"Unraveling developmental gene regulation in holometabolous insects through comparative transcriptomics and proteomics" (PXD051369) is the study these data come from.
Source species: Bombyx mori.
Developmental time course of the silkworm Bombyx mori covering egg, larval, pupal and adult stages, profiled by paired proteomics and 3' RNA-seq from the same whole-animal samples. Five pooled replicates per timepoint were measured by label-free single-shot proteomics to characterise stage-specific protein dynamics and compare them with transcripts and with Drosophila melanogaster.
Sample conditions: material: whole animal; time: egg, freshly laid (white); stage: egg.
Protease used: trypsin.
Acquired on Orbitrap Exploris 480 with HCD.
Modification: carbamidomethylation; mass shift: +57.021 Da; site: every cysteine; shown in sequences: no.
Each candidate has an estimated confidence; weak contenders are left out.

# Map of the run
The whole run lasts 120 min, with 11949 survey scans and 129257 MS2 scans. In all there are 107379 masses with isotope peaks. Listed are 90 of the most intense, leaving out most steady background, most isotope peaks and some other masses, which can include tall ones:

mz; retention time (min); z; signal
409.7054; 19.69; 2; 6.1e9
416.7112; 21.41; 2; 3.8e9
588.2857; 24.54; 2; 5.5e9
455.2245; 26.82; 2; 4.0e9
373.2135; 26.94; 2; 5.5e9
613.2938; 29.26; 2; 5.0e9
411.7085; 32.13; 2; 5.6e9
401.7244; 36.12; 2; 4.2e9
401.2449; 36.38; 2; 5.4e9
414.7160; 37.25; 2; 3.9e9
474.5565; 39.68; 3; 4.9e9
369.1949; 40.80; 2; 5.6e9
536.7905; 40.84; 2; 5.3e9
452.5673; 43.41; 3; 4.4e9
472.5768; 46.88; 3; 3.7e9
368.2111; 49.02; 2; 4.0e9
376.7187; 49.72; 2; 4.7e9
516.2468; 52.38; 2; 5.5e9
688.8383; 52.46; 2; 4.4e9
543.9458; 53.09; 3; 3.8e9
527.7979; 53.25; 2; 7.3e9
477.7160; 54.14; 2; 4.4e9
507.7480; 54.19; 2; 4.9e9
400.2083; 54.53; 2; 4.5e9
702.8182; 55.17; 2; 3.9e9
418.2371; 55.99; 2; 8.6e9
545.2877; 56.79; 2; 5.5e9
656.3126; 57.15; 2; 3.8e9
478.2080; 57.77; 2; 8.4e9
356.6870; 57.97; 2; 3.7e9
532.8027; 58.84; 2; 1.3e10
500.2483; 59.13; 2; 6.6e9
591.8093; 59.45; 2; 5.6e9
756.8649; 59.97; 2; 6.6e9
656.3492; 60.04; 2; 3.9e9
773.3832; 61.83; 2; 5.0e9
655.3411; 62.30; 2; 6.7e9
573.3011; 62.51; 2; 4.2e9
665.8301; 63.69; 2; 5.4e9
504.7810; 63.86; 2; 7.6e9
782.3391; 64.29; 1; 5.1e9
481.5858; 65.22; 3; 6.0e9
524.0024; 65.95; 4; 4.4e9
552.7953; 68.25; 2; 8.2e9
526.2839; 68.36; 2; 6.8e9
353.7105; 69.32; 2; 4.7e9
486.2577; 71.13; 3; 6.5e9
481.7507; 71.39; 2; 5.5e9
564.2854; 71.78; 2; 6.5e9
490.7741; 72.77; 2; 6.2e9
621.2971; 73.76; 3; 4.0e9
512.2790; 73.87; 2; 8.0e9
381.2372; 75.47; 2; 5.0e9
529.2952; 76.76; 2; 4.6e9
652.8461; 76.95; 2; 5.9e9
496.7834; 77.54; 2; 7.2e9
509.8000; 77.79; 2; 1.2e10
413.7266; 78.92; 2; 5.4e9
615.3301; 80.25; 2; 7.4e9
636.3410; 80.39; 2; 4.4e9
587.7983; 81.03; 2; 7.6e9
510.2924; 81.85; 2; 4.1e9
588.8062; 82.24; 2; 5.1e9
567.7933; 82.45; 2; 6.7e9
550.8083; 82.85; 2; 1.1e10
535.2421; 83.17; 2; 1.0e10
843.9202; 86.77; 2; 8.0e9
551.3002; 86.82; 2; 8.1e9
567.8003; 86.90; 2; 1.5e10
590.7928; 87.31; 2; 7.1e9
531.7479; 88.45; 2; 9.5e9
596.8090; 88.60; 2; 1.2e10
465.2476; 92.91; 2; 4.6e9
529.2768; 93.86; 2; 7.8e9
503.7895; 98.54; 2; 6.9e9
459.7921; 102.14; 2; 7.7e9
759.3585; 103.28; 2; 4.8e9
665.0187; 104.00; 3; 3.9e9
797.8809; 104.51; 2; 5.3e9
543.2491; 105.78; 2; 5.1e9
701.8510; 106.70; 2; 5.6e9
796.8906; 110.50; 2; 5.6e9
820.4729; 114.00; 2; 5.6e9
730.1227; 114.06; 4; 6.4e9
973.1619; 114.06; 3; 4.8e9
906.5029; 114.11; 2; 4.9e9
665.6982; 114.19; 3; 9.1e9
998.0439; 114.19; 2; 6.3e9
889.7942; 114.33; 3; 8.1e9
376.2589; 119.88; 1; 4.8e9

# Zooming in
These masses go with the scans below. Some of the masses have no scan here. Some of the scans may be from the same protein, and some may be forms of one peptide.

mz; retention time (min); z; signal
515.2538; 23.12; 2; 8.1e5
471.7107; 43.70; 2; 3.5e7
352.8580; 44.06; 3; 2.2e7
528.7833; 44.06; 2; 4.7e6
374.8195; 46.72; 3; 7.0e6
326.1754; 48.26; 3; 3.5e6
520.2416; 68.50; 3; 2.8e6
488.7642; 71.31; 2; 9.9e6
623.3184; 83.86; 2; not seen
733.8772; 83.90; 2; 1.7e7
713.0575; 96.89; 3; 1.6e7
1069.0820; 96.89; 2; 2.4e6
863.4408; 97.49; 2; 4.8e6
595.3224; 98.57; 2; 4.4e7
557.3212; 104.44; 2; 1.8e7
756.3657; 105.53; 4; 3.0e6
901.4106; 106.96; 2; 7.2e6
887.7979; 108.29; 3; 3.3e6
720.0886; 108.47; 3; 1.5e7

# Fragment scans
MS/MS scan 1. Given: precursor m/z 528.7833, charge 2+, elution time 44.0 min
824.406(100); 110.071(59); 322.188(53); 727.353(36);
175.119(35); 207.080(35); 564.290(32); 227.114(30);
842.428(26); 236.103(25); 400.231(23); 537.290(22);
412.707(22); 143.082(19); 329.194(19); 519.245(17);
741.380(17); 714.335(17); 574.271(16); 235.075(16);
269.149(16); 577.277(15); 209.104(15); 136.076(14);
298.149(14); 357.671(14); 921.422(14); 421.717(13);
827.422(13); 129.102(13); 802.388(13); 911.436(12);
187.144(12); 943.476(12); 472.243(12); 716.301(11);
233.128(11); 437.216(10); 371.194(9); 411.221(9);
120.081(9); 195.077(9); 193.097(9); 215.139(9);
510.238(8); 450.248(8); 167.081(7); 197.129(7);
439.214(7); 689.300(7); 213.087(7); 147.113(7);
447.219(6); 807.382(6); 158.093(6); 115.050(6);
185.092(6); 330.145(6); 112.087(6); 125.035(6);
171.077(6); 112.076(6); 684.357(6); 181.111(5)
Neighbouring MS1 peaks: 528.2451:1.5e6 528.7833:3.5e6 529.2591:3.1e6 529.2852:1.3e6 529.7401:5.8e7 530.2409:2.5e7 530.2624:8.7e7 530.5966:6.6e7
Suggested sequence: ITTGFHAPGR
How sure: 0.99
From: Neprilysin-2 (692506, A0A8R2C805)
Peaks accounted for: 110.07 immonium H | 112.09 immonium R-NH3 | 120.08 immonium F | 158.09 y1-NH3 | 175.12 y1 | 187.14 a2 | 197.13 b2-H2O | 209.10 internal-HA | 215.14 b2 | 269.15 y5++ | 329.19 y3 | 371.19 y7++ | 400.23 y4 | 421.72 y8++ | 472.24 y9++ | 537.29 y5 | 684.36 y6 | 741.38 y7 | 842.43 y8 | 943.48 y9
Probable co-eluting peptide: M[+15.9949]SPYNQFR [z=2] - 235.08 b2 | 322.19 y2 | 450.25 y3 | 564.29 y4 | 727.35 y5 | 824.41 y6 | 911.44 y7

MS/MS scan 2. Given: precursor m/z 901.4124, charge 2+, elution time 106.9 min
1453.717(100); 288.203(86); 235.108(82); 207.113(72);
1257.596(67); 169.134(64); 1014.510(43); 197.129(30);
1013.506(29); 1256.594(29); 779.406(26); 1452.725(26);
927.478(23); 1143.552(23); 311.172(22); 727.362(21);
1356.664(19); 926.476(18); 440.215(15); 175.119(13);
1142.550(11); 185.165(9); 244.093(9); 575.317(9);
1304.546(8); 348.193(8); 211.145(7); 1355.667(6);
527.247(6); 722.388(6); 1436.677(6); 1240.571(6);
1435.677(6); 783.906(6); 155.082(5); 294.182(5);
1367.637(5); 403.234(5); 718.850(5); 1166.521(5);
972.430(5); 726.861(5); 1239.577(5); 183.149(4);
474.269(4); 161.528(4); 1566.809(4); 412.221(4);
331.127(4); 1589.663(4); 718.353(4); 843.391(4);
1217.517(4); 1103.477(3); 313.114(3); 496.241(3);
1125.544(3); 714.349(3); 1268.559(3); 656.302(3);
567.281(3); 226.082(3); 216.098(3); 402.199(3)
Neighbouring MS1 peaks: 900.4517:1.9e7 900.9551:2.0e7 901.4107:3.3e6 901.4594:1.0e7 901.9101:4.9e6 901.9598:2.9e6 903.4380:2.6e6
Suggested sequence: VIGPMSNMEEFASDFK
How sure: 0.90
From: Neprilysin-2 (692506, A0A8R2C805)
Peaks accounted for: 185.17 a2 | 294.18 y2 | 496.24 y4 | 567.28 y5 | 714.35 y6 | 843.39 y7 | 972.43 y8 | 1103.48 y9 | 1217.52 y10 | 1304.55 y11 | 1589.66 y14
Probable co-eluting peptide: AYLPVNESFGFTADLR [z=2] - 175.12 y1 | 235.11 b2 | 288.20 y2 | 348.19 b3 | 403.23 y3 | 474.27 y4 | 575.32 y5 | 722.39 y6 | 779.41 y7 | 926.48 y8 | 1013.51 y9 | 1142.55 y10 | 1256.59 y11 | 1355.67 y12

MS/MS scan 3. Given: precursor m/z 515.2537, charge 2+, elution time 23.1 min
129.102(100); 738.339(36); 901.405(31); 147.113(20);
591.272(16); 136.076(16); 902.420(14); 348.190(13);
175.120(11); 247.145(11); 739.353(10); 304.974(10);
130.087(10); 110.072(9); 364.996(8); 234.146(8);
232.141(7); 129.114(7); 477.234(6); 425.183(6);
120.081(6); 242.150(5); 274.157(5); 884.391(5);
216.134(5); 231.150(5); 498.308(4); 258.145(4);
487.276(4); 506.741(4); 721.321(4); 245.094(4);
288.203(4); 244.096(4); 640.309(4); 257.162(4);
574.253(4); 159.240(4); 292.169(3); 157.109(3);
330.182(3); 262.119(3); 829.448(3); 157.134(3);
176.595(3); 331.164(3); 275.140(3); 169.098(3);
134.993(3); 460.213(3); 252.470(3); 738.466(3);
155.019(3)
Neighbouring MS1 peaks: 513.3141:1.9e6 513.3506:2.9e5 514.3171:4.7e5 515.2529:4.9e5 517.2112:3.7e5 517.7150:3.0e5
Suggested sequence: KYFNENSK
How sure: 0.99
From: Neprilysin-2 (692506, A0A8R2C805)
Peaks accounted for: 120.08 immonium F | 129.10 y1-H2O | 130.09 y1-NH3 | 136.08 immonium Y | 147.11 y1 | 216.13 y2-H2O | 234.15 y2 | 244.10 internal-NE | 262.12 internal-FN | 274.16 b2-H2O | 275.14 b2-NH3 | 292.17 b2 | 330.18 y3-H2O | 331.16 y3-NH3 | 348.19 y3 | 425.18 internal-YFN | 477.23 y4 | 506.74 parent-NH3++ | 574.25 y5-NH3 | 591.27 y5 | 721.32 y6-NH3 | 738.34 y6 | 884.39 y7-NH3 | 901.41 y7

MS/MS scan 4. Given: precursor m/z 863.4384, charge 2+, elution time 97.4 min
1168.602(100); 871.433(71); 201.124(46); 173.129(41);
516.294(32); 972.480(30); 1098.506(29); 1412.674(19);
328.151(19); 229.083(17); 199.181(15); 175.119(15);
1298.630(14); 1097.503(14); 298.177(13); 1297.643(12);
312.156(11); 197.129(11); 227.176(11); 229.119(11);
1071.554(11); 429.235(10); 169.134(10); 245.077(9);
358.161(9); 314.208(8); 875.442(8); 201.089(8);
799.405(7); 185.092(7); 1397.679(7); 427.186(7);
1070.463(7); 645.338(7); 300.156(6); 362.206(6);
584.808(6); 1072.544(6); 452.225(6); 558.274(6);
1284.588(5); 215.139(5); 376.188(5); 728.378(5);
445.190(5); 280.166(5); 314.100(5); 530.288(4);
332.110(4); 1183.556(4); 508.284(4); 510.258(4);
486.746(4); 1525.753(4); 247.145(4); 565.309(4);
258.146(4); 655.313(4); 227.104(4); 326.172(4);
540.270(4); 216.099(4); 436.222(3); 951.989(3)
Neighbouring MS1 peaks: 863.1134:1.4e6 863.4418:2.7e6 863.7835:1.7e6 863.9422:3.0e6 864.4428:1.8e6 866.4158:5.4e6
Suggested sequence: SLLDEPVTPEEPRPF
How sure: 0.99
From: Neprilysin-2 (692506, A0A8R2C805)
Peaks accounted for: 169.13 internal-PV-CO | 173.13 a2 | 197.13 internal-PV | 199.18 internal-LL-CO | 201.12 b2 | 227.10 internal-EP | 227.18 internal-LL | 229.12 internal-LD | 245.08 internal-DE | 280.17 internal-PVT-H2O | 298.18 internal-PVT | 314.21 b3 | 326.17 internal-EPV | 328.15 internal-TPE | 358.16 internal-LDE | 429.24 b4 | 436.22 y7++ | 486.75 y8++ | 516.29 y4 | 540.27 b5-H2O | 558.27 b5 | 584.81 y10++ | 645.34 y5 | 871.43 y7 | 972.48 y8 | 1071.55 y9 | 1168.60 y10 | 1297.64 y11 | 1412.67 y12 | 1525.75 y13

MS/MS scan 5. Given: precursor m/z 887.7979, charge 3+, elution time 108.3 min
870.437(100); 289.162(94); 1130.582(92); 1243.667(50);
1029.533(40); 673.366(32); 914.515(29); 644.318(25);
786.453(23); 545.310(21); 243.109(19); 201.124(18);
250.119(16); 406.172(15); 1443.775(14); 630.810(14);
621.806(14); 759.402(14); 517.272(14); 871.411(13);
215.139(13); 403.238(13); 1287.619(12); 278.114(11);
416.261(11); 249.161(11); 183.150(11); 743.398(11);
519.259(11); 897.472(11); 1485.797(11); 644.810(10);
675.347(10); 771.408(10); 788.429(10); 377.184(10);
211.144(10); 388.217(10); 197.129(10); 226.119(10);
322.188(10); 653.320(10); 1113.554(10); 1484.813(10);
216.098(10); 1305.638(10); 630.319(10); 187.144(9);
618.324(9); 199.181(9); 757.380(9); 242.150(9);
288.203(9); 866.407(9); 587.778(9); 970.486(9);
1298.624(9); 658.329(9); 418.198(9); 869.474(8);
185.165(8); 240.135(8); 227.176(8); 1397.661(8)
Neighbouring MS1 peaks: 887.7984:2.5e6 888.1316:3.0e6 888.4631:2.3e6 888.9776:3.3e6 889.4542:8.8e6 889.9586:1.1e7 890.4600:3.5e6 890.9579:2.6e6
Suggested sequence: IPDDKTSVNTFSIITDQLQEQIR
How sure: 0.99
From: Neprilysin-2 (692506, A0A8R2C805)
Peaks accounted for: 183.15 a2 | 187.14 internal-IT-CO | 197.13 internal-IT-H2O | 199.18 internal-II-CO | 201.12 internal-SI | 211.14 b2 | 215.14 internal-IT | 216.10 internal-NT | 227.18 internal-II | 242.15 internal-QL | 288.20 y2 | 416.26 y3 | 545.31 y4 | 644.32 b12-H2O++ | 644.81 b12-NH3++ | 653.32 b12++ | 673.37 y5 | 757.38 b7 | 786.45 y6 | 897.47 y7-NH3 | 914.52 y7 | 970.49 b9 | 1029.53 y8 | 1113.55 y9-NH3 | 1130.58 y9 | 1243.67 y10 | 1287.62 b12-H2O | 1305.64 b12 | 1443.78 y12

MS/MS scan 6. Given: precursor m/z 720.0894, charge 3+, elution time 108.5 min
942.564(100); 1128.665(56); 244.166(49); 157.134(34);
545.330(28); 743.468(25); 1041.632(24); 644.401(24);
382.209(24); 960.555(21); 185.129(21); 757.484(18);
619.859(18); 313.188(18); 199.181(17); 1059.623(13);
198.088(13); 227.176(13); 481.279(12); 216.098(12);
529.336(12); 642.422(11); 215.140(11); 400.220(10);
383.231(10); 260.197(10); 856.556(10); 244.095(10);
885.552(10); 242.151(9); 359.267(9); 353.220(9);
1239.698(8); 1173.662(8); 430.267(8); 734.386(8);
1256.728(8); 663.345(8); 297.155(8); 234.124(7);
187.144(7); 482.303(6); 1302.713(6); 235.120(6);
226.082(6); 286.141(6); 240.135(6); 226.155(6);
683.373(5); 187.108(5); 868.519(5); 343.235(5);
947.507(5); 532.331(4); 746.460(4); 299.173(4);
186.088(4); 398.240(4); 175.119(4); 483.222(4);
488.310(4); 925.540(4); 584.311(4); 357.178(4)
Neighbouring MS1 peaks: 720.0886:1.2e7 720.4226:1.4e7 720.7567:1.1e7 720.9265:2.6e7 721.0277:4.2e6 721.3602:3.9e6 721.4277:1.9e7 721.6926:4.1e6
Suggested sequence: LLAPHITVDVNELTIVSVPK
How sure: 0.99
From: Neprilysin-2 (692506, A0A8R2C805)
Peaks accounted for: 199.18 a2 | 226.16 y2-H2O | 227.18 b2 | 244.17 y2 | 343.24 y3 | 357.18 internal-NEL | 383.23 internal-VSVP | 430.27 y4 | 529.34 y5 | 532.33 b5 | 642.42 y6 | 663.35 internal-PHITVD | 743.47 y7 | 746.46 b7 | 856.56 y8 | 960.56 b9 | 1059.62 b10 | 1173.66 b11 | 1302.71 b12

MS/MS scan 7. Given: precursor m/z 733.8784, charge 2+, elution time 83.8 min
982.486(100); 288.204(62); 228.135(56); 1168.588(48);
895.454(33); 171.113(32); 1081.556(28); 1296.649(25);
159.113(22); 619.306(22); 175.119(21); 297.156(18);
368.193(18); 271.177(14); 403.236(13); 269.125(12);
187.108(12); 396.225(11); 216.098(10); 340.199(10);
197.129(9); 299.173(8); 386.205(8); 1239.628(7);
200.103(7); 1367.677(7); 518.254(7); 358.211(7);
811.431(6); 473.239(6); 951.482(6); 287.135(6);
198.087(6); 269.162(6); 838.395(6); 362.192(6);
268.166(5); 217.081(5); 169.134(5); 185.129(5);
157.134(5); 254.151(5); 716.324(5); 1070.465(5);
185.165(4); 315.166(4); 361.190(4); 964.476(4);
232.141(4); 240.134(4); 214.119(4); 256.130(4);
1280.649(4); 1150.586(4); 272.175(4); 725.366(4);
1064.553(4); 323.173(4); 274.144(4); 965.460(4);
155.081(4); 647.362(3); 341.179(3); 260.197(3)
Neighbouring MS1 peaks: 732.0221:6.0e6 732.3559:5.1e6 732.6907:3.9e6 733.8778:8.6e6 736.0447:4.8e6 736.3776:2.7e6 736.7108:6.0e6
Suggested sequence: VAGASVSYLTDDLR
How sure: 0.99
From: Neprilysin-2 (692506, A0A8R2C805)
Peaks accounted for: 159.11 internal-SV-CO | 171.11 b2 | 175.12 y1 | 187.11 internal-SV | 198.09 internal-GAS-H2O | 200.10 internal-AGA | 216.10 internal-GAS | 217.08 internal-TD | 228.14 b3 | 271.18 y2-NH3 | 287.14 internal-AGAS | 288.20 y2 | 299.17 b4 | 315.17 internal-GASV | 358.21 a5 | 368.19 b5-H2O | 386.21 b5 | 518.25 y4 | 619.31 y5 | 725.37 parent-NH3++ | 895.45 y7 | 964.48 y8-H2O | 965.46 y8-NH3 | 982.49 y8 | 1081.56 y9 | 1150.59 y10-H2O | 1168.59 y10 | 1239.63 y11 | 1296.65 y12 | 1367.68 y13

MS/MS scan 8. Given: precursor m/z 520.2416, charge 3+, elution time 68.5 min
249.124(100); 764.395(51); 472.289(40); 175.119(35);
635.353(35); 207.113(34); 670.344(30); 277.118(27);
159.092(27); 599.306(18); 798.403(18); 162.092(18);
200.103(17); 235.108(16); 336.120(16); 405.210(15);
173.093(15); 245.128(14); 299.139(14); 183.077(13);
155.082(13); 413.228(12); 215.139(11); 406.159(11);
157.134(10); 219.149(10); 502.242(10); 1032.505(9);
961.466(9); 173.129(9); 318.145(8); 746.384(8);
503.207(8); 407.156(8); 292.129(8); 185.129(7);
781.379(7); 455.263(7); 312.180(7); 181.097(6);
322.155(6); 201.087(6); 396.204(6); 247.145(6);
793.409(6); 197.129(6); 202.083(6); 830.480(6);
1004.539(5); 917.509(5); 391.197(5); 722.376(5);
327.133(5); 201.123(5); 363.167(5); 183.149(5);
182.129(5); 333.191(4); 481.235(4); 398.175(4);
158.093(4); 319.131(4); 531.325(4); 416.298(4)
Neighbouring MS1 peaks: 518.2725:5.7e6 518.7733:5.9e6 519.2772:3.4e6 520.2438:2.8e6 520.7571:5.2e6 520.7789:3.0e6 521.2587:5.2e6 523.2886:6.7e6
Suggested sequence: EAYYAYQAWTHR
How sure: 0.99
From: Neprilysin-2 (692506, A0A8R2C805)
Peaks accounted for: 158.09 y1-NH3 | 159.09 immonium W | 173.09 a2 | 175.12 y1 | 183.08 b2-H2O | 201.09 b2 | 207.11 y3++ | 312.18 y2 | 363.17 internal-AYQ | 391.20 y6-NH3++ | 396.20 y3-NH3 | 398.18 internal-AYY | 413.23 y3 | 481.24 y7++ | 599.31 y4 | 670.34 y5 | 781.38 y6-NH3 | 798.40 y6 | 961.47 y7 | 1032.51 y8

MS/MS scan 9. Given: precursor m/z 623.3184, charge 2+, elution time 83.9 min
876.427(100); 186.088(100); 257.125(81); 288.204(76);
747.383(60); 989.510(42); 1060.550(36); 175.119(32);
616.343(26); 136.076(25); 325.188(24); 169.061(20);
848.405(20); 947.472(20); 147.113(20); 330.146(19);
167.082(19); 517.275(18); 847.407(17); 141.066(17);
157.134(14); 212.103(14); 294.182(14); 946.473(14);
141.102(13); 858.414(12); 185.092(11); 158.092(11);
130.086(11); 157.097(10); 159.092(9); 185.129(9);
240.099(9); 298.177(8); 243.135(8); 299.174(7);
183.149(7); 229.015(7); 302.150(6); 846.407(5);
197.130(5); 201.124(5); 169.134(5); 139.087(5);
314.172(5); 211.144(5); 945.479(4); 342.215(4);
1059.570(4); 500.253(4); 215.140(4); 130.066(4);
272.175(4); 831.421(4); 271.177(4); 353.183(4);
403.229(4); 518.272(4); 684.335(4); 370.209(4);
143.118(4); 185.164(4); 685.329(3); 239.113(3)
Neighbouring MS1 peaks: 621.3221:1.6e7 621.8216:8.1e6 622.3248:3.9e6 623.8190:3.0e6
Suggested sequence: ANALEMVNDIR
How sure: 0.99
From: Neprilysin-2 (692506, A0A8R2C805)
Peaks accounted for: 157.13 internal-AL-CO | 158.09 a2 | 169.06 b2-NH3 | 175.12 y1 | 185.13 internal-AL | 186.09 b2 | 215.14 internal-LE-CO | 239.11 b3-H2O | 240.10 b3-NH3 | 243.14 internal-LE | 257.13 b3 | 271.18 y2-NH3 | 288.20 y2 | 299.17 internal-NAL | 314.17 internal-ALE | 342.22 a4 | 353.18 b4-NH3 | 370.21 b4 | 403.23 y3 | 500.25 y4-NH3 | 517.28 y4 | 616.34 y5 | 747.38 y6 | 858.41 y7-H2O | 876.43 y7 | 989.51 y8 | 1060.55 y9

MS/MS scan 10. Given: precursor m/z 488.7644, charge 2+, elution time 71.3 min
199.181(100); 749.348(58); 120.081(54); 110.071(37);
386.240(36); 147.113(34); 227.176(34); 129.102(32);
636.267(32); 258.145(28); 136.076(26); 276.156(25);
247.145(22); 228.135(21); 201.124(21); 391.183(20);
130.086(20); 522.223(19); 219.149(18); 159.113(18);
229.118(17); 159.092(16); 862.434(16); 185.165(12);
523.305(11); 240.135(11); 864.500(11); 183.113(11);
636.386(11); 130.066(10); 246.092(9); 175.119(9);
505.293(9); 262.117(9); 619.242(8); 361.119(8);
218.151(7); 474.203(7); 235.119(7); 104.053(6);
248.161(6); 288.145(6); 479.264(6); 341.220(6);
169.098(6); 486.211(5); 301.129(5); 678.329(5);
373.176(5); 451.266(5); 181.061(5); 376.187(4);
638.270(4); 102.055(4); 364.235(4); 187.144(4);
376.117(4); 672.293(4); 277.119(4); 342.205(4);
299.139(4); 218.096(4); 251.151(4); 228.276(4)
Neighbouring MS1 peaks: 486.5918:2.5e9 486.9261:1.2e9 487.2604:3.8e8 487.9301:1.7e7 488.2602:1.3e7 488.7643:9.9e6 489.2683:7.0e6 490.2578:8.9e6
Suggested sequence: LLLNMDEK as its M+1 isotope
How sure: 0.99
From: Neprilysin-2 (692506, A0A8R2C805)
Peaks accounted for: 102.06 immonium E | 104.05 immonium M | 129.10 y1-H2O | 130.09 y1-NH3 | 147.11 y1 | 199.18 a2 | 218.10 internal-NM-CO | 227.18 b2 | 228.14 internal-LN | 246.09 internal-NM | 258.15 y2-H2O | 276.16 y2 | 341.22 internal-LLN | 361.12 internal-NMD | 373.18 y3-H2O | 376.12 internal-MDE | 391.18 y3 | 474.20 internal-LNMD | 522.22 y4 | 619.24 y5-NH3 | 636.27 y5 | 749.35 y6 | 862.43 y7

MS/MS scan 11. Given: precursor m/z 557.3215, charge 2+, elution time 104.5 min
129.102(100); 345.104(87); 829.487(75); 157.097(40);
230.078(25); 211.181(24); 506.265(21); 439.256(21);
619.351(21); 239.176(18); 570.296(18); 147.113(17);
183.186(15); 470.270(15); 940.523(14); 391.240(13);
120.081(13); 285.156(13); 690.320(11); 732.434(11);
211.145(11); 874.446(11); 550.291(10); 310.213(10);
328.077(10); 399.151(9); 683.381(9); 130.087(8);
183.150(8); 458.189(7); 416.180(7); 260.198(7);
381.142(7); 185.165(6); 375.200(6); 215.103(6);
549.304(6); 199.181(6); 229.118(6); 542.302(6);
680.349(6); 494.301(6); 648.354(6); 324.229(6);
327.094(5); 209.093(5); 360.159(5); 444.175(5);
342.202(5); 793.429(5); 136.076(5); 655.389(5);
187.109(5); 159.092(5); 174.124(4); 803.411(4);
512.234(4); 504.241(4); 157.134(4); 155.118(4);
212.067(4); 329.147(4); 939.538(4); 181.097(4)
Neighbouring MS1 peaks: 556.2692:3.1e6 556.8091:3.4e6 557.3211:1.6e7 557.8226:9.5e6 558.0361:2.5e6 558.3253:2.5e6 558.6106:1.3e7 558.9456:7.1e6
Suggested sequence: GVQPLLDMLK
How sure: 0.99
From: Neprilysin-2 (692506, A0A8R2C805)
Peaks accounted for: 129.10 a2 | 130.09 y1-NH3 | 147.11 y1 | 157.10 b2 | 183.15 internal-PL-CO | 211.15 internal-PL | 229.12 internal-LD | 260.20 y2 | 285.16 b3 | 342.20 internal-LLD | 360.16 internal-LDM | 391.24 y3 | 439.26 internal-PLLD | 470.27 y8-H2O++ | 506.27 y4 | 570.30 internal-PLLDM | 619.35 y5 | 683.38 internal-PLLDML | 732.43 y6 | 829.49 y7 | 939.54 y8-H2O | 940.52 y8-NH3
Probable co-eluting peptide: LIPVWENNK [z=2] - 324.23 b3 | 375.20 y3 | 504.24 y4 | 690.32 y5

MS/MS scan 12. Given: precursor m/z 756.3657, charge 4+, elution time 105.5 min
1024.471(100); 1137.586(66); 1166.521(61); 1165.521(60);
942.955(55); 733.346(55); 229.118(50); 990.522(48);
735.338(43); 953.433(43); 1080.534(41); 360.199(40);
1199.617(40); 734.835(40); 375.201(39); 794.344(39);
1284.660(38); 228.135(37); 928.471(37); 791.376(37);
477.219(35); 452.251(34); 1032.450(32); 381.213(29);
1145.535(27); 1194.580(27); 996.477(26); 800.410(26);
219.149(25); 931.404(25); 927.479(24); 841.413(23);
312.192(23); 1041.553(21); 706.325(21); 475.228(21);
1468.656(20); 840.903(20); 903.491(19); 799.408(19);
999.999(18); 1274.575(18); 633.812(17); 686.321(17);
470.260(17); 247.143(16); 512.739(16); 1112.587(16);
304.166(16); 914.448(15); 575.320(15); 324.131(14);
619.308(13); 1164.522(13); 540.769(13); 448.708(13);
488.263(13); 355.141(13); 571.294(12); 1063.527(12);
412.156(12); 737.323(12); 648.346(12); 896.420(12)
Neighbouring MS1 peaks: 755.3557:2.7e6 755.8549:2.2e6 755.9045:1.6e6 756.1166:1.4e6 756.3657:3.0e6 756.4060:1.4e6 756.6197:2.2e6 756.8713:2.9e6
Suggested sequence: RPAYMNYGAIGFVIGHEITHGFDDQGR as its M+1 isotope
How sure: 0.99
From: Neprilysin-2 (692506, A0A8R2C805)
Peaks accounted for: 219.15 internal-FV-CO | 247.14 internal-FV | 304.17 internal-GFV | 324.13 internal-GHE | 360.20 y3 | 448.71 b7++ | 475.23 y4 | 477.22 b8++ | 488.26 b4 | 512.74 b9++ | 619.31 b5 | 706.33 y12++ | 733.35 b6 | 734.84 y13++ | 735.34 y13++ iso1 | 737.32 y6 | 791.38 y14++ | 794.34 y7 | 840.90 y15++ | 896.42 b7 | 914.45 y16++ | 931.40 y8 | 942.96 y17++ | 953.43 b8 | 996.48 a9 | 1024.47 b9 | 1032.45 y9 | 1063.53 y20++ | 1145.54 y10 | 1194.58 b11 | 1274.58 y11 | 1468.66 y13

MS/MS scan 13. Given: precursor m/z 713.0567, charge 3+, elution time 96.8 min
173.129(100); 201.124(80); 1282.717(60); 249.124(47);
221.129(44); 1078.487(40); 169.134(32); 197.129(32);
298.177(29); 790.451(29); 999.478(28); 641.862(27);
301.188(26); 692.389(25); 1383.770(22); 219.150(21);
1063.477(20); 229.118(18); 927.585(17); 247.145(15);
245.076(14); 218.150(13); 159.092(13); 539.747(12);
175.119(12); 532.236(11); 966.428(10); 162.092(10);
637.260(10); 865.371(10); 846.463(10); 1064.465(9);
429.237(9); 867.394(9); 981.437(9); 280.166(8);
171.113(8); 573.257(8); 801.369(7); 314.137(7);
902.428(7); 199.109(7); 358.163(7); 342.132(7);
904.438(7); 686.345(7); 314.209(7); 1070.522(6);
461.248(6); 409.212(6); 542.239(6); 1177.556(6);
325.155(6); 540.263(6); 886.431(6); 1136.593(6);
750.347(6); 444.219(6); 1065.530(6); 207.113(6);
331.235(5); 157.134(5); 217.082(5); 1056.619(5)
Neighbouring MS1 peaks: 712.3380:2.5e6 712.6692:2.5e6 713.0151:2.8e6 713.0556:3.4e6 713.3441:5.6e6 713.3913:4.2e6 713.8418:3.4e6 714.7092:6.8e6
Against scan 4, this peptide measures about 411.29 Da heavier. Recurring here: scan 4's b2, b3 and b4. Moved by the same mass, divided by the ion's charge: that scan's y4 to 927.59 (y8 here), y5 to 1056.62 (y9 here), y7 to 1282.72 (y11 here), y7++ to 641.86 (y11++ here), y8 to 1383.77 (y12 here).
Suggested sequence: SLLDEPVTPEEPRPFVLAK
How sure: 0.99
From: Neprilysin-2 (692506, A0A8R2C805)
Peaks accounted for: 173.13 a2 | 201.12 b2 | 218.15 y2 | 280.17 internal-PVT-H2O | 298.18 internal-PVT | 314.21 b3 | 331.24 y3 | 342.13 internal-DEP | 358.16 internal-LDE | 429.24 b4 | 540.26 b5-H2O | 641.86 y11++ | 692.39 y12++ | 790.45 y14++ | 846.46 y15-NH3++ | 927.59 y8 | 1056.62 y9 | 1282.72 y11 | 1383.77 y12

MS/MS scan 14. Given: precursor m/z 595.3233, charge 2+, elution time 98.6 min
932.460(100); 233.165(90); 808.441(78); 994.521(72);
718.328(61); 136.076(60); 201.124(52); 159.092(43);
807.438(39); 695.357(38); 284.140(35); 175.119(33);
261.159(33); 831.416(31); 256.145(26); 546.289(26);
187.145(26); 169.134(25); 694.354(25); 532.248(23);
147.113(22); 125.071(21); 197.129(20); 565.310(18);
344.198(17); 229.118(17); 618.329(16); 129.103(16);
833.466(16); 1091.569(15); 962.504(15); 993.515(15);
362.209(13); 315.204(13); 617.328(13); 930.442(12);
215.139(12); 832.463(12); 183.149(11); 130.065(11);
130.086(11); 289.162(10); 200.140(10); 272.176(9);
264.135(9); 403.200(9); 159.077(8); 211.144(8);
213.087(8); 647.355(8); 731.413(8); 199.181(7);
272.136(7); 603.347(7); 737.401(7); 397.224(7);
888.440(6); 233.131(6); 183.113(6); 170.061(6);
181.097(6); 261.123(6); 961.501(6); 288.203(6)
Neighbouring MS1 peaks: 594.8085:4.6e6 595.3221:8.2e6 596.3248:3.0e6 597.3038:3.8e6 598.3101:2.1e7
Suggested sequence: VPWLEYINR
How sure: 0.99
From: Neprilysin-2 (692506, A0A8R2C805)
Peaks accounted for: 136.08 immonium Y | 159.09 immonium W | 169.13 a2 | 175.12 y1 | 197.13 b2 | 272.14 y2-NH3 | 289.16 y2 | 397.22 internal-PWL | 565.31 y4 | 694.35 y5 | 807.44 y6 | 993.52 y7

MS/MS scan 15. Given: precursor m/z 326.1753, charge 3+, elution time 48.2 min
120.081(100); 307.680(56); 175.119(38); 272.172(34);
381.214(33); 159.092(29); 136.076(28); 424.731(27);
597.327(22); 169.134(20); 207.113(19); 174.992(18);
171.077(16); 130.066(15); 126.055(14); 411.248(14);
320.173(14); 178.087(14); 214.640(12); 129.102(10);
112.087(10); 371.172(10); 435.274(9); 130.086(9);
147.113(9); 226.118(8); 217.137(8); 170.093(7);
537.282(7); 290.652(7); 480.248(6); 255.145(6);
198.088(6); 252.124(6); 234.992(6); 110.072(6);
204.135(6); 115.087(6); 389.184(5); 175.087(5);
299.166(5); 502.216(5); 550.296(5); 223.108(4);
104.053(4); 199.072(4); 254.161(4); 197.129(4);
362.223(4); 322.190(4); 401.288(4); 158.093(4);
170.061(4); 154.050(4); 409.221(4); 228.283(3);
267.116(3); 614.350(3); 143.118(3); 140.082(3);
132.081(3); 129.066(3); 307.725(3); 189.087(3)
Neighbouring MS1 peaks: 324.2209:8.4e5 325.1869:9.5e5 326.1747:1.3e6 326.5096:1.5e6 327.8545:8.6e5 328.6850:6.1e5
Suggested sequence: QSFWRPR
How sure: 0.99
From: Neprilysin-2 (692506, A0A8R2C805)
Peaks accounted for: 112.09 immonium R-NH3 | 120.08 immonium F | 158.09 y1-NH3 | 159.09 immonium W | 175.12 y1 | 198.09 b2-H2O | 199.07 b2-NH3 | 214.64 y3++ | 254.16 y2-H2O | 255.15 y2-NH3 | 272.17 y2 | 299.17 y4-NH3++ | 307.68 y4++ | 320.17 parent-H2O+++ | 381.21 y5++ | 411.25 y3-NH3 | 424.73 y6++ | 597.33 y4-NH3 | 614.35 y4

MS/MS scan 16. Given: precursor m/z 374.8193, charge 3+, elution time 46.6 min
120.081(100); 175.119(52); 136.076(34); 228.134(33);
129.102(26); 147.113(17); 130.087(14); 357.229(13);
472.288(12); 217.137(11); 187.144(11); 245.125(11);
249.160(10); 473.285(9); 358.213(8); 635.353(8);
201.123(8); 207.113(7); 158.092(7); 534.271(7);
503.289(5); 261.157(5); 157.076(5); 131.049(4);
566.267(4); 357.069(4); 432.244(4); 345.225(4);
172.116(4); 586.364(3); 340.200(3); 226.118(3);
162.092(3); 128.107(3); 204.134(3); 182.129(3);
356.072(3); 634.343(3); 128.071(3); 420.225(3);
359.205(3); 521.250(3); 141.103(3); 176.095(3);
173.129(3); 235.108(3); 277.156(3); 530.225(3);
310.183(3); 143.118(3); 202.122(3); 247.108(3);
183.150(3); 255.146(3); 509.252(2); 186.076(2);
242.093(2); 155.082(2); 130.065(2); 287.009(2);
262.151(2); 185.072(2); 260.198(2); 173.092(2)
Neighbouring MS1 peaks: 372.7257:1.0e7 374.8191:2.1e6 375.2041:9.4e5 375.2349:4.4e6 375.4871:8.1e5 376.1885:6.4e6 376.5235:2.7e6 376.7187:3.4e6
Suggested sequence: none found

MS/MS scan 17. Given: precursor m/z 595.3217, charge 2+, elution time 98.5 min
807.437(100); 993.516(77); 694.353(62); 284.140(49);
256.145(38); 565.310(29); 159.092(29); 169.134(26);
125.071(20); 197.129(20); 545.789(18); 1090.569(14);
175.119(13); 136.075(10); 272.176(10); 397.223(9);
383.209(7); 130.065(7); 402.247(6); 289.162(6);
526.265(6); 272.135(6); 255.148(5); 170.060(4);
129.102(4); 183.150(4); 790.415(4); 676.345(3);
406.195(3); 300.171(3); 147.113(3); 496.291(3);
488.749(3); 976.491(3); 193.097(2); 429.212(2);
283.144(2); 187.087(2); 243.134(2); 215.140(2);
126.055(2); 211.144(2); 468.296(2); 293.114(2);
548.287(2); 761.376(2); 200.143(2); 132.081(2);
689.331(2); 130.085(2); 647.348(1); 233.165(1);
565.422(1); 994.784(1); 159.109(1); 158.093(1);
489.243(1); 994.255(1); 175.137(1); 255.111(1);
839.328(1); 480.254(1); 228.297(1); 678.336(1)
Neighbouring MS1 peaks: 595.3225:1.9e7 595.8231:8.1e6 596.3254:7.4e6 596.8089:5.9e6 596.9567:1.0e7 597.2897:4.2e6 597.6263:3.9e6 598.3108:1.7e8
Same precursor as scan 14 and at about the same time. Shared peaks include scan 14's b2, y1, y2, y4, y5, y6 and y7.
Suggested sequence: VPWLEYINR
How sure: 0.99
From: Neprilysin-2 (692506, A0A8R2C805)
Peaks accounted for: 136.08 immonium Y | 158.09 y1-NH3 | 159.09 immonium W | 169.13 a2 | 175.12 y1 | 197.13 b2 | 215.14 internal-LE-CO | 243.13 internal-LE | 256.15 internal-PW-CO | 272.14 y2-NH3 | 272.18 internal-WL-CO | 284.14 internal-PW | 289.16 y2 | 293.11 internal-EY | 300.17 internal-WL | 383.21 b3 | 397.22 internal-PWL | 402.25 y3 | 406.20 internal-LEY | 429.21 internal-WLE | 468.30 a4 | 488.75 y7-NH3++ | 496.29 b4 | 526.27 internal-PWLE | 545.79 y8++ | 548.29 y4-NH3 | 565.31 y4 | 676.35 y5-H2O | 689.33 internal-PWLEY | 694.35 y5 | 790.42 y6-NH3 | 807.44 y6 | 976.49 y7-NH3 | 993.52 y7 | 1090.57 y8

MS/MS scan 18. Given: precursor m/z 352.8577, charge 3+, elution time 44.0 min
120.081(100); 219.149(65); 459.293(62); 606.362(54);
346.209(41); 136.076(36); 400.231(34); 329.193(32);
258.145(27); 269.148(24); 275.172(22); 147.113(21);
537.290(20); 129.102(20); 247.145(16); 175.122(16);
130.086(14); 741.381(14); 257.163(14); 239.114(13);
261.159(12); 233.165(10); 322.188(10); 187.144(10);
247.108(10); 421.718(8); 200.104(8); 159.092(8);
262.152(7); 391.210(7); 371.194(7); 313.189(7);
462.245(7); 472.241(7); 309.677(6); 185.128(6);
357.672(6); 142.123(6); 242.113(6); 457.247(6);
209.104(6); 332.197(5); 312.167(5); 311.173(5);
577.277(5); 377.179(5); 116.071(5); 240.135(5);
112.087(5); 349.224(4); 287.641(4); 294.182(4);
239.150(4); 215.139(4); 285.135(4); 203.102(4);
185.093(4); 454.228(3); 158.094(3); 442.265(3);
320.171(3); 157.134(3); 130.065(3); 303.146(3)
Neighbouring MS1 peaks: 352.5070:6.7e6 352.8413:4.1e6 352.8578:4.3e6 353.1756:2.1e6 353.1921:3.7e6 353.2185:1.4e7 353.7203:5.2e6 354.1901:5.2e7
Same neutral mass as scan 1, at another charge and at about the same time. Shared peaks include scan 1's y3, y4, y5, y5++, y7, y7++, y8++ and y9++.
Suggested sequence: ITTGFHAPGR
How sure: 0.99
From: Neprilysin-2 (692506, A0A8R2C805)
Peaks accounted for: 112.09 immonium R-NH3 | 120.08 immonium F | 158.09 y1-NH3 | 175.12 y1 | 187.14 a2 | 215.14 b2 | 269.15 y5++ | 312.17 y3-NH3 | 329.19 y3 | 371.19 y7++ | 400.23 y4 | 421.72 y8++ | 472.24 y9++ | 537.29 y5 | 741.38 y7

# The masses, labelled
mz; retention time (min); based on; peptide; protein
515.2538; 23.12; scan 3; KYFNENSK; Neprilysin-2 (A0A8R2C805)
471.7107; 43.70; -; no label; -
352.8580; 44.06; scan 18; ITTGFHAPGR; Neprilysin-2 (A0A8R2C805)
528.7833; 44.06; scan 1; ITTGFHAPGR; Neprilysin-2 (A0A8R2C805)
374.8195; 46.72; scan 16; no label; -
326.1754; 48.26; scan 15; QSFWRPR; Neprilysin-2 (A0A8R2C805)
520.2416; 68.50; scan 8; EAYYAYQAWTHR; Neprilysin-2 (A0A8R2C805)
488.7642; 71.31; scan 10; LLLNMDEK as its M+1 isotope; Neprilysin-2 (A0A8R2C805)
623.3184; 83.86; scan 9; ANALEMVNDIR; Neprilysin-2 (A0A8R2C805)
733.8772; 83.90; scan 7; VAGASVSYLTDDLR; Neprilysin-2 (A0A8R2C805)
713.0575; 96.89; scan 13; SLLDEPVTPEEPRPFVLAK; Neprilysin-2 (A0A8R2C805)
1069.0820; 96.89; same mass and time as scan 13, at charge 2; SLLDEPVTPEEPRPFVLAK; Neprilysin-2 (A0A8R2C805)
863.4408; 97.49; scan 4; SLLDEPVTPEEPRPF; Neprilysin-2 (A0A8R2C805)
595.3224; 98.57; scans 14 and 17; VPWLEYINR; Neprilysin-2 (A0A8R2C805)
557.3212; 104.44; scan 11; GVQPLLDMLK; Neprilysin-2 (A0A8R2C805)
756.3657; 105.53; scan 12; RPAYMNYGAIGFVIGHEITHGFDDQGR as its M+1 isotope; Neprilysin-2 (A0A8R2C805)
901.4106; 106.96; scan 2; VIGPMSNMEEFASDFK; Neprilysin-2 (A0A8R2C805)
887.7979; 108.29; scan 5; IPDDKTSVNTFSIITDQLQEQIR; Neprilysin-2 (A0A8R2C805)
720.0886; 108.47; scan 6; LLAPHITVDVNELTIVSVPK; Neprilysin-2 (A0A8R2C805)

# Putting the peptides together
- Scans 1, 2, 3, 4, 5, 6, 7, 8, 9, 10, 11, 12, 13, 14, 15, 17 and 18: 15 peptides of Neprilysin-2 (692506, A0A8R2C805). These scans cover residues 40-46, 125-132, 153-194, 210-219, 363-391, 416-429, 471-489, 611-637, 698-709, 749-758 and 761-776 of its 792 residues.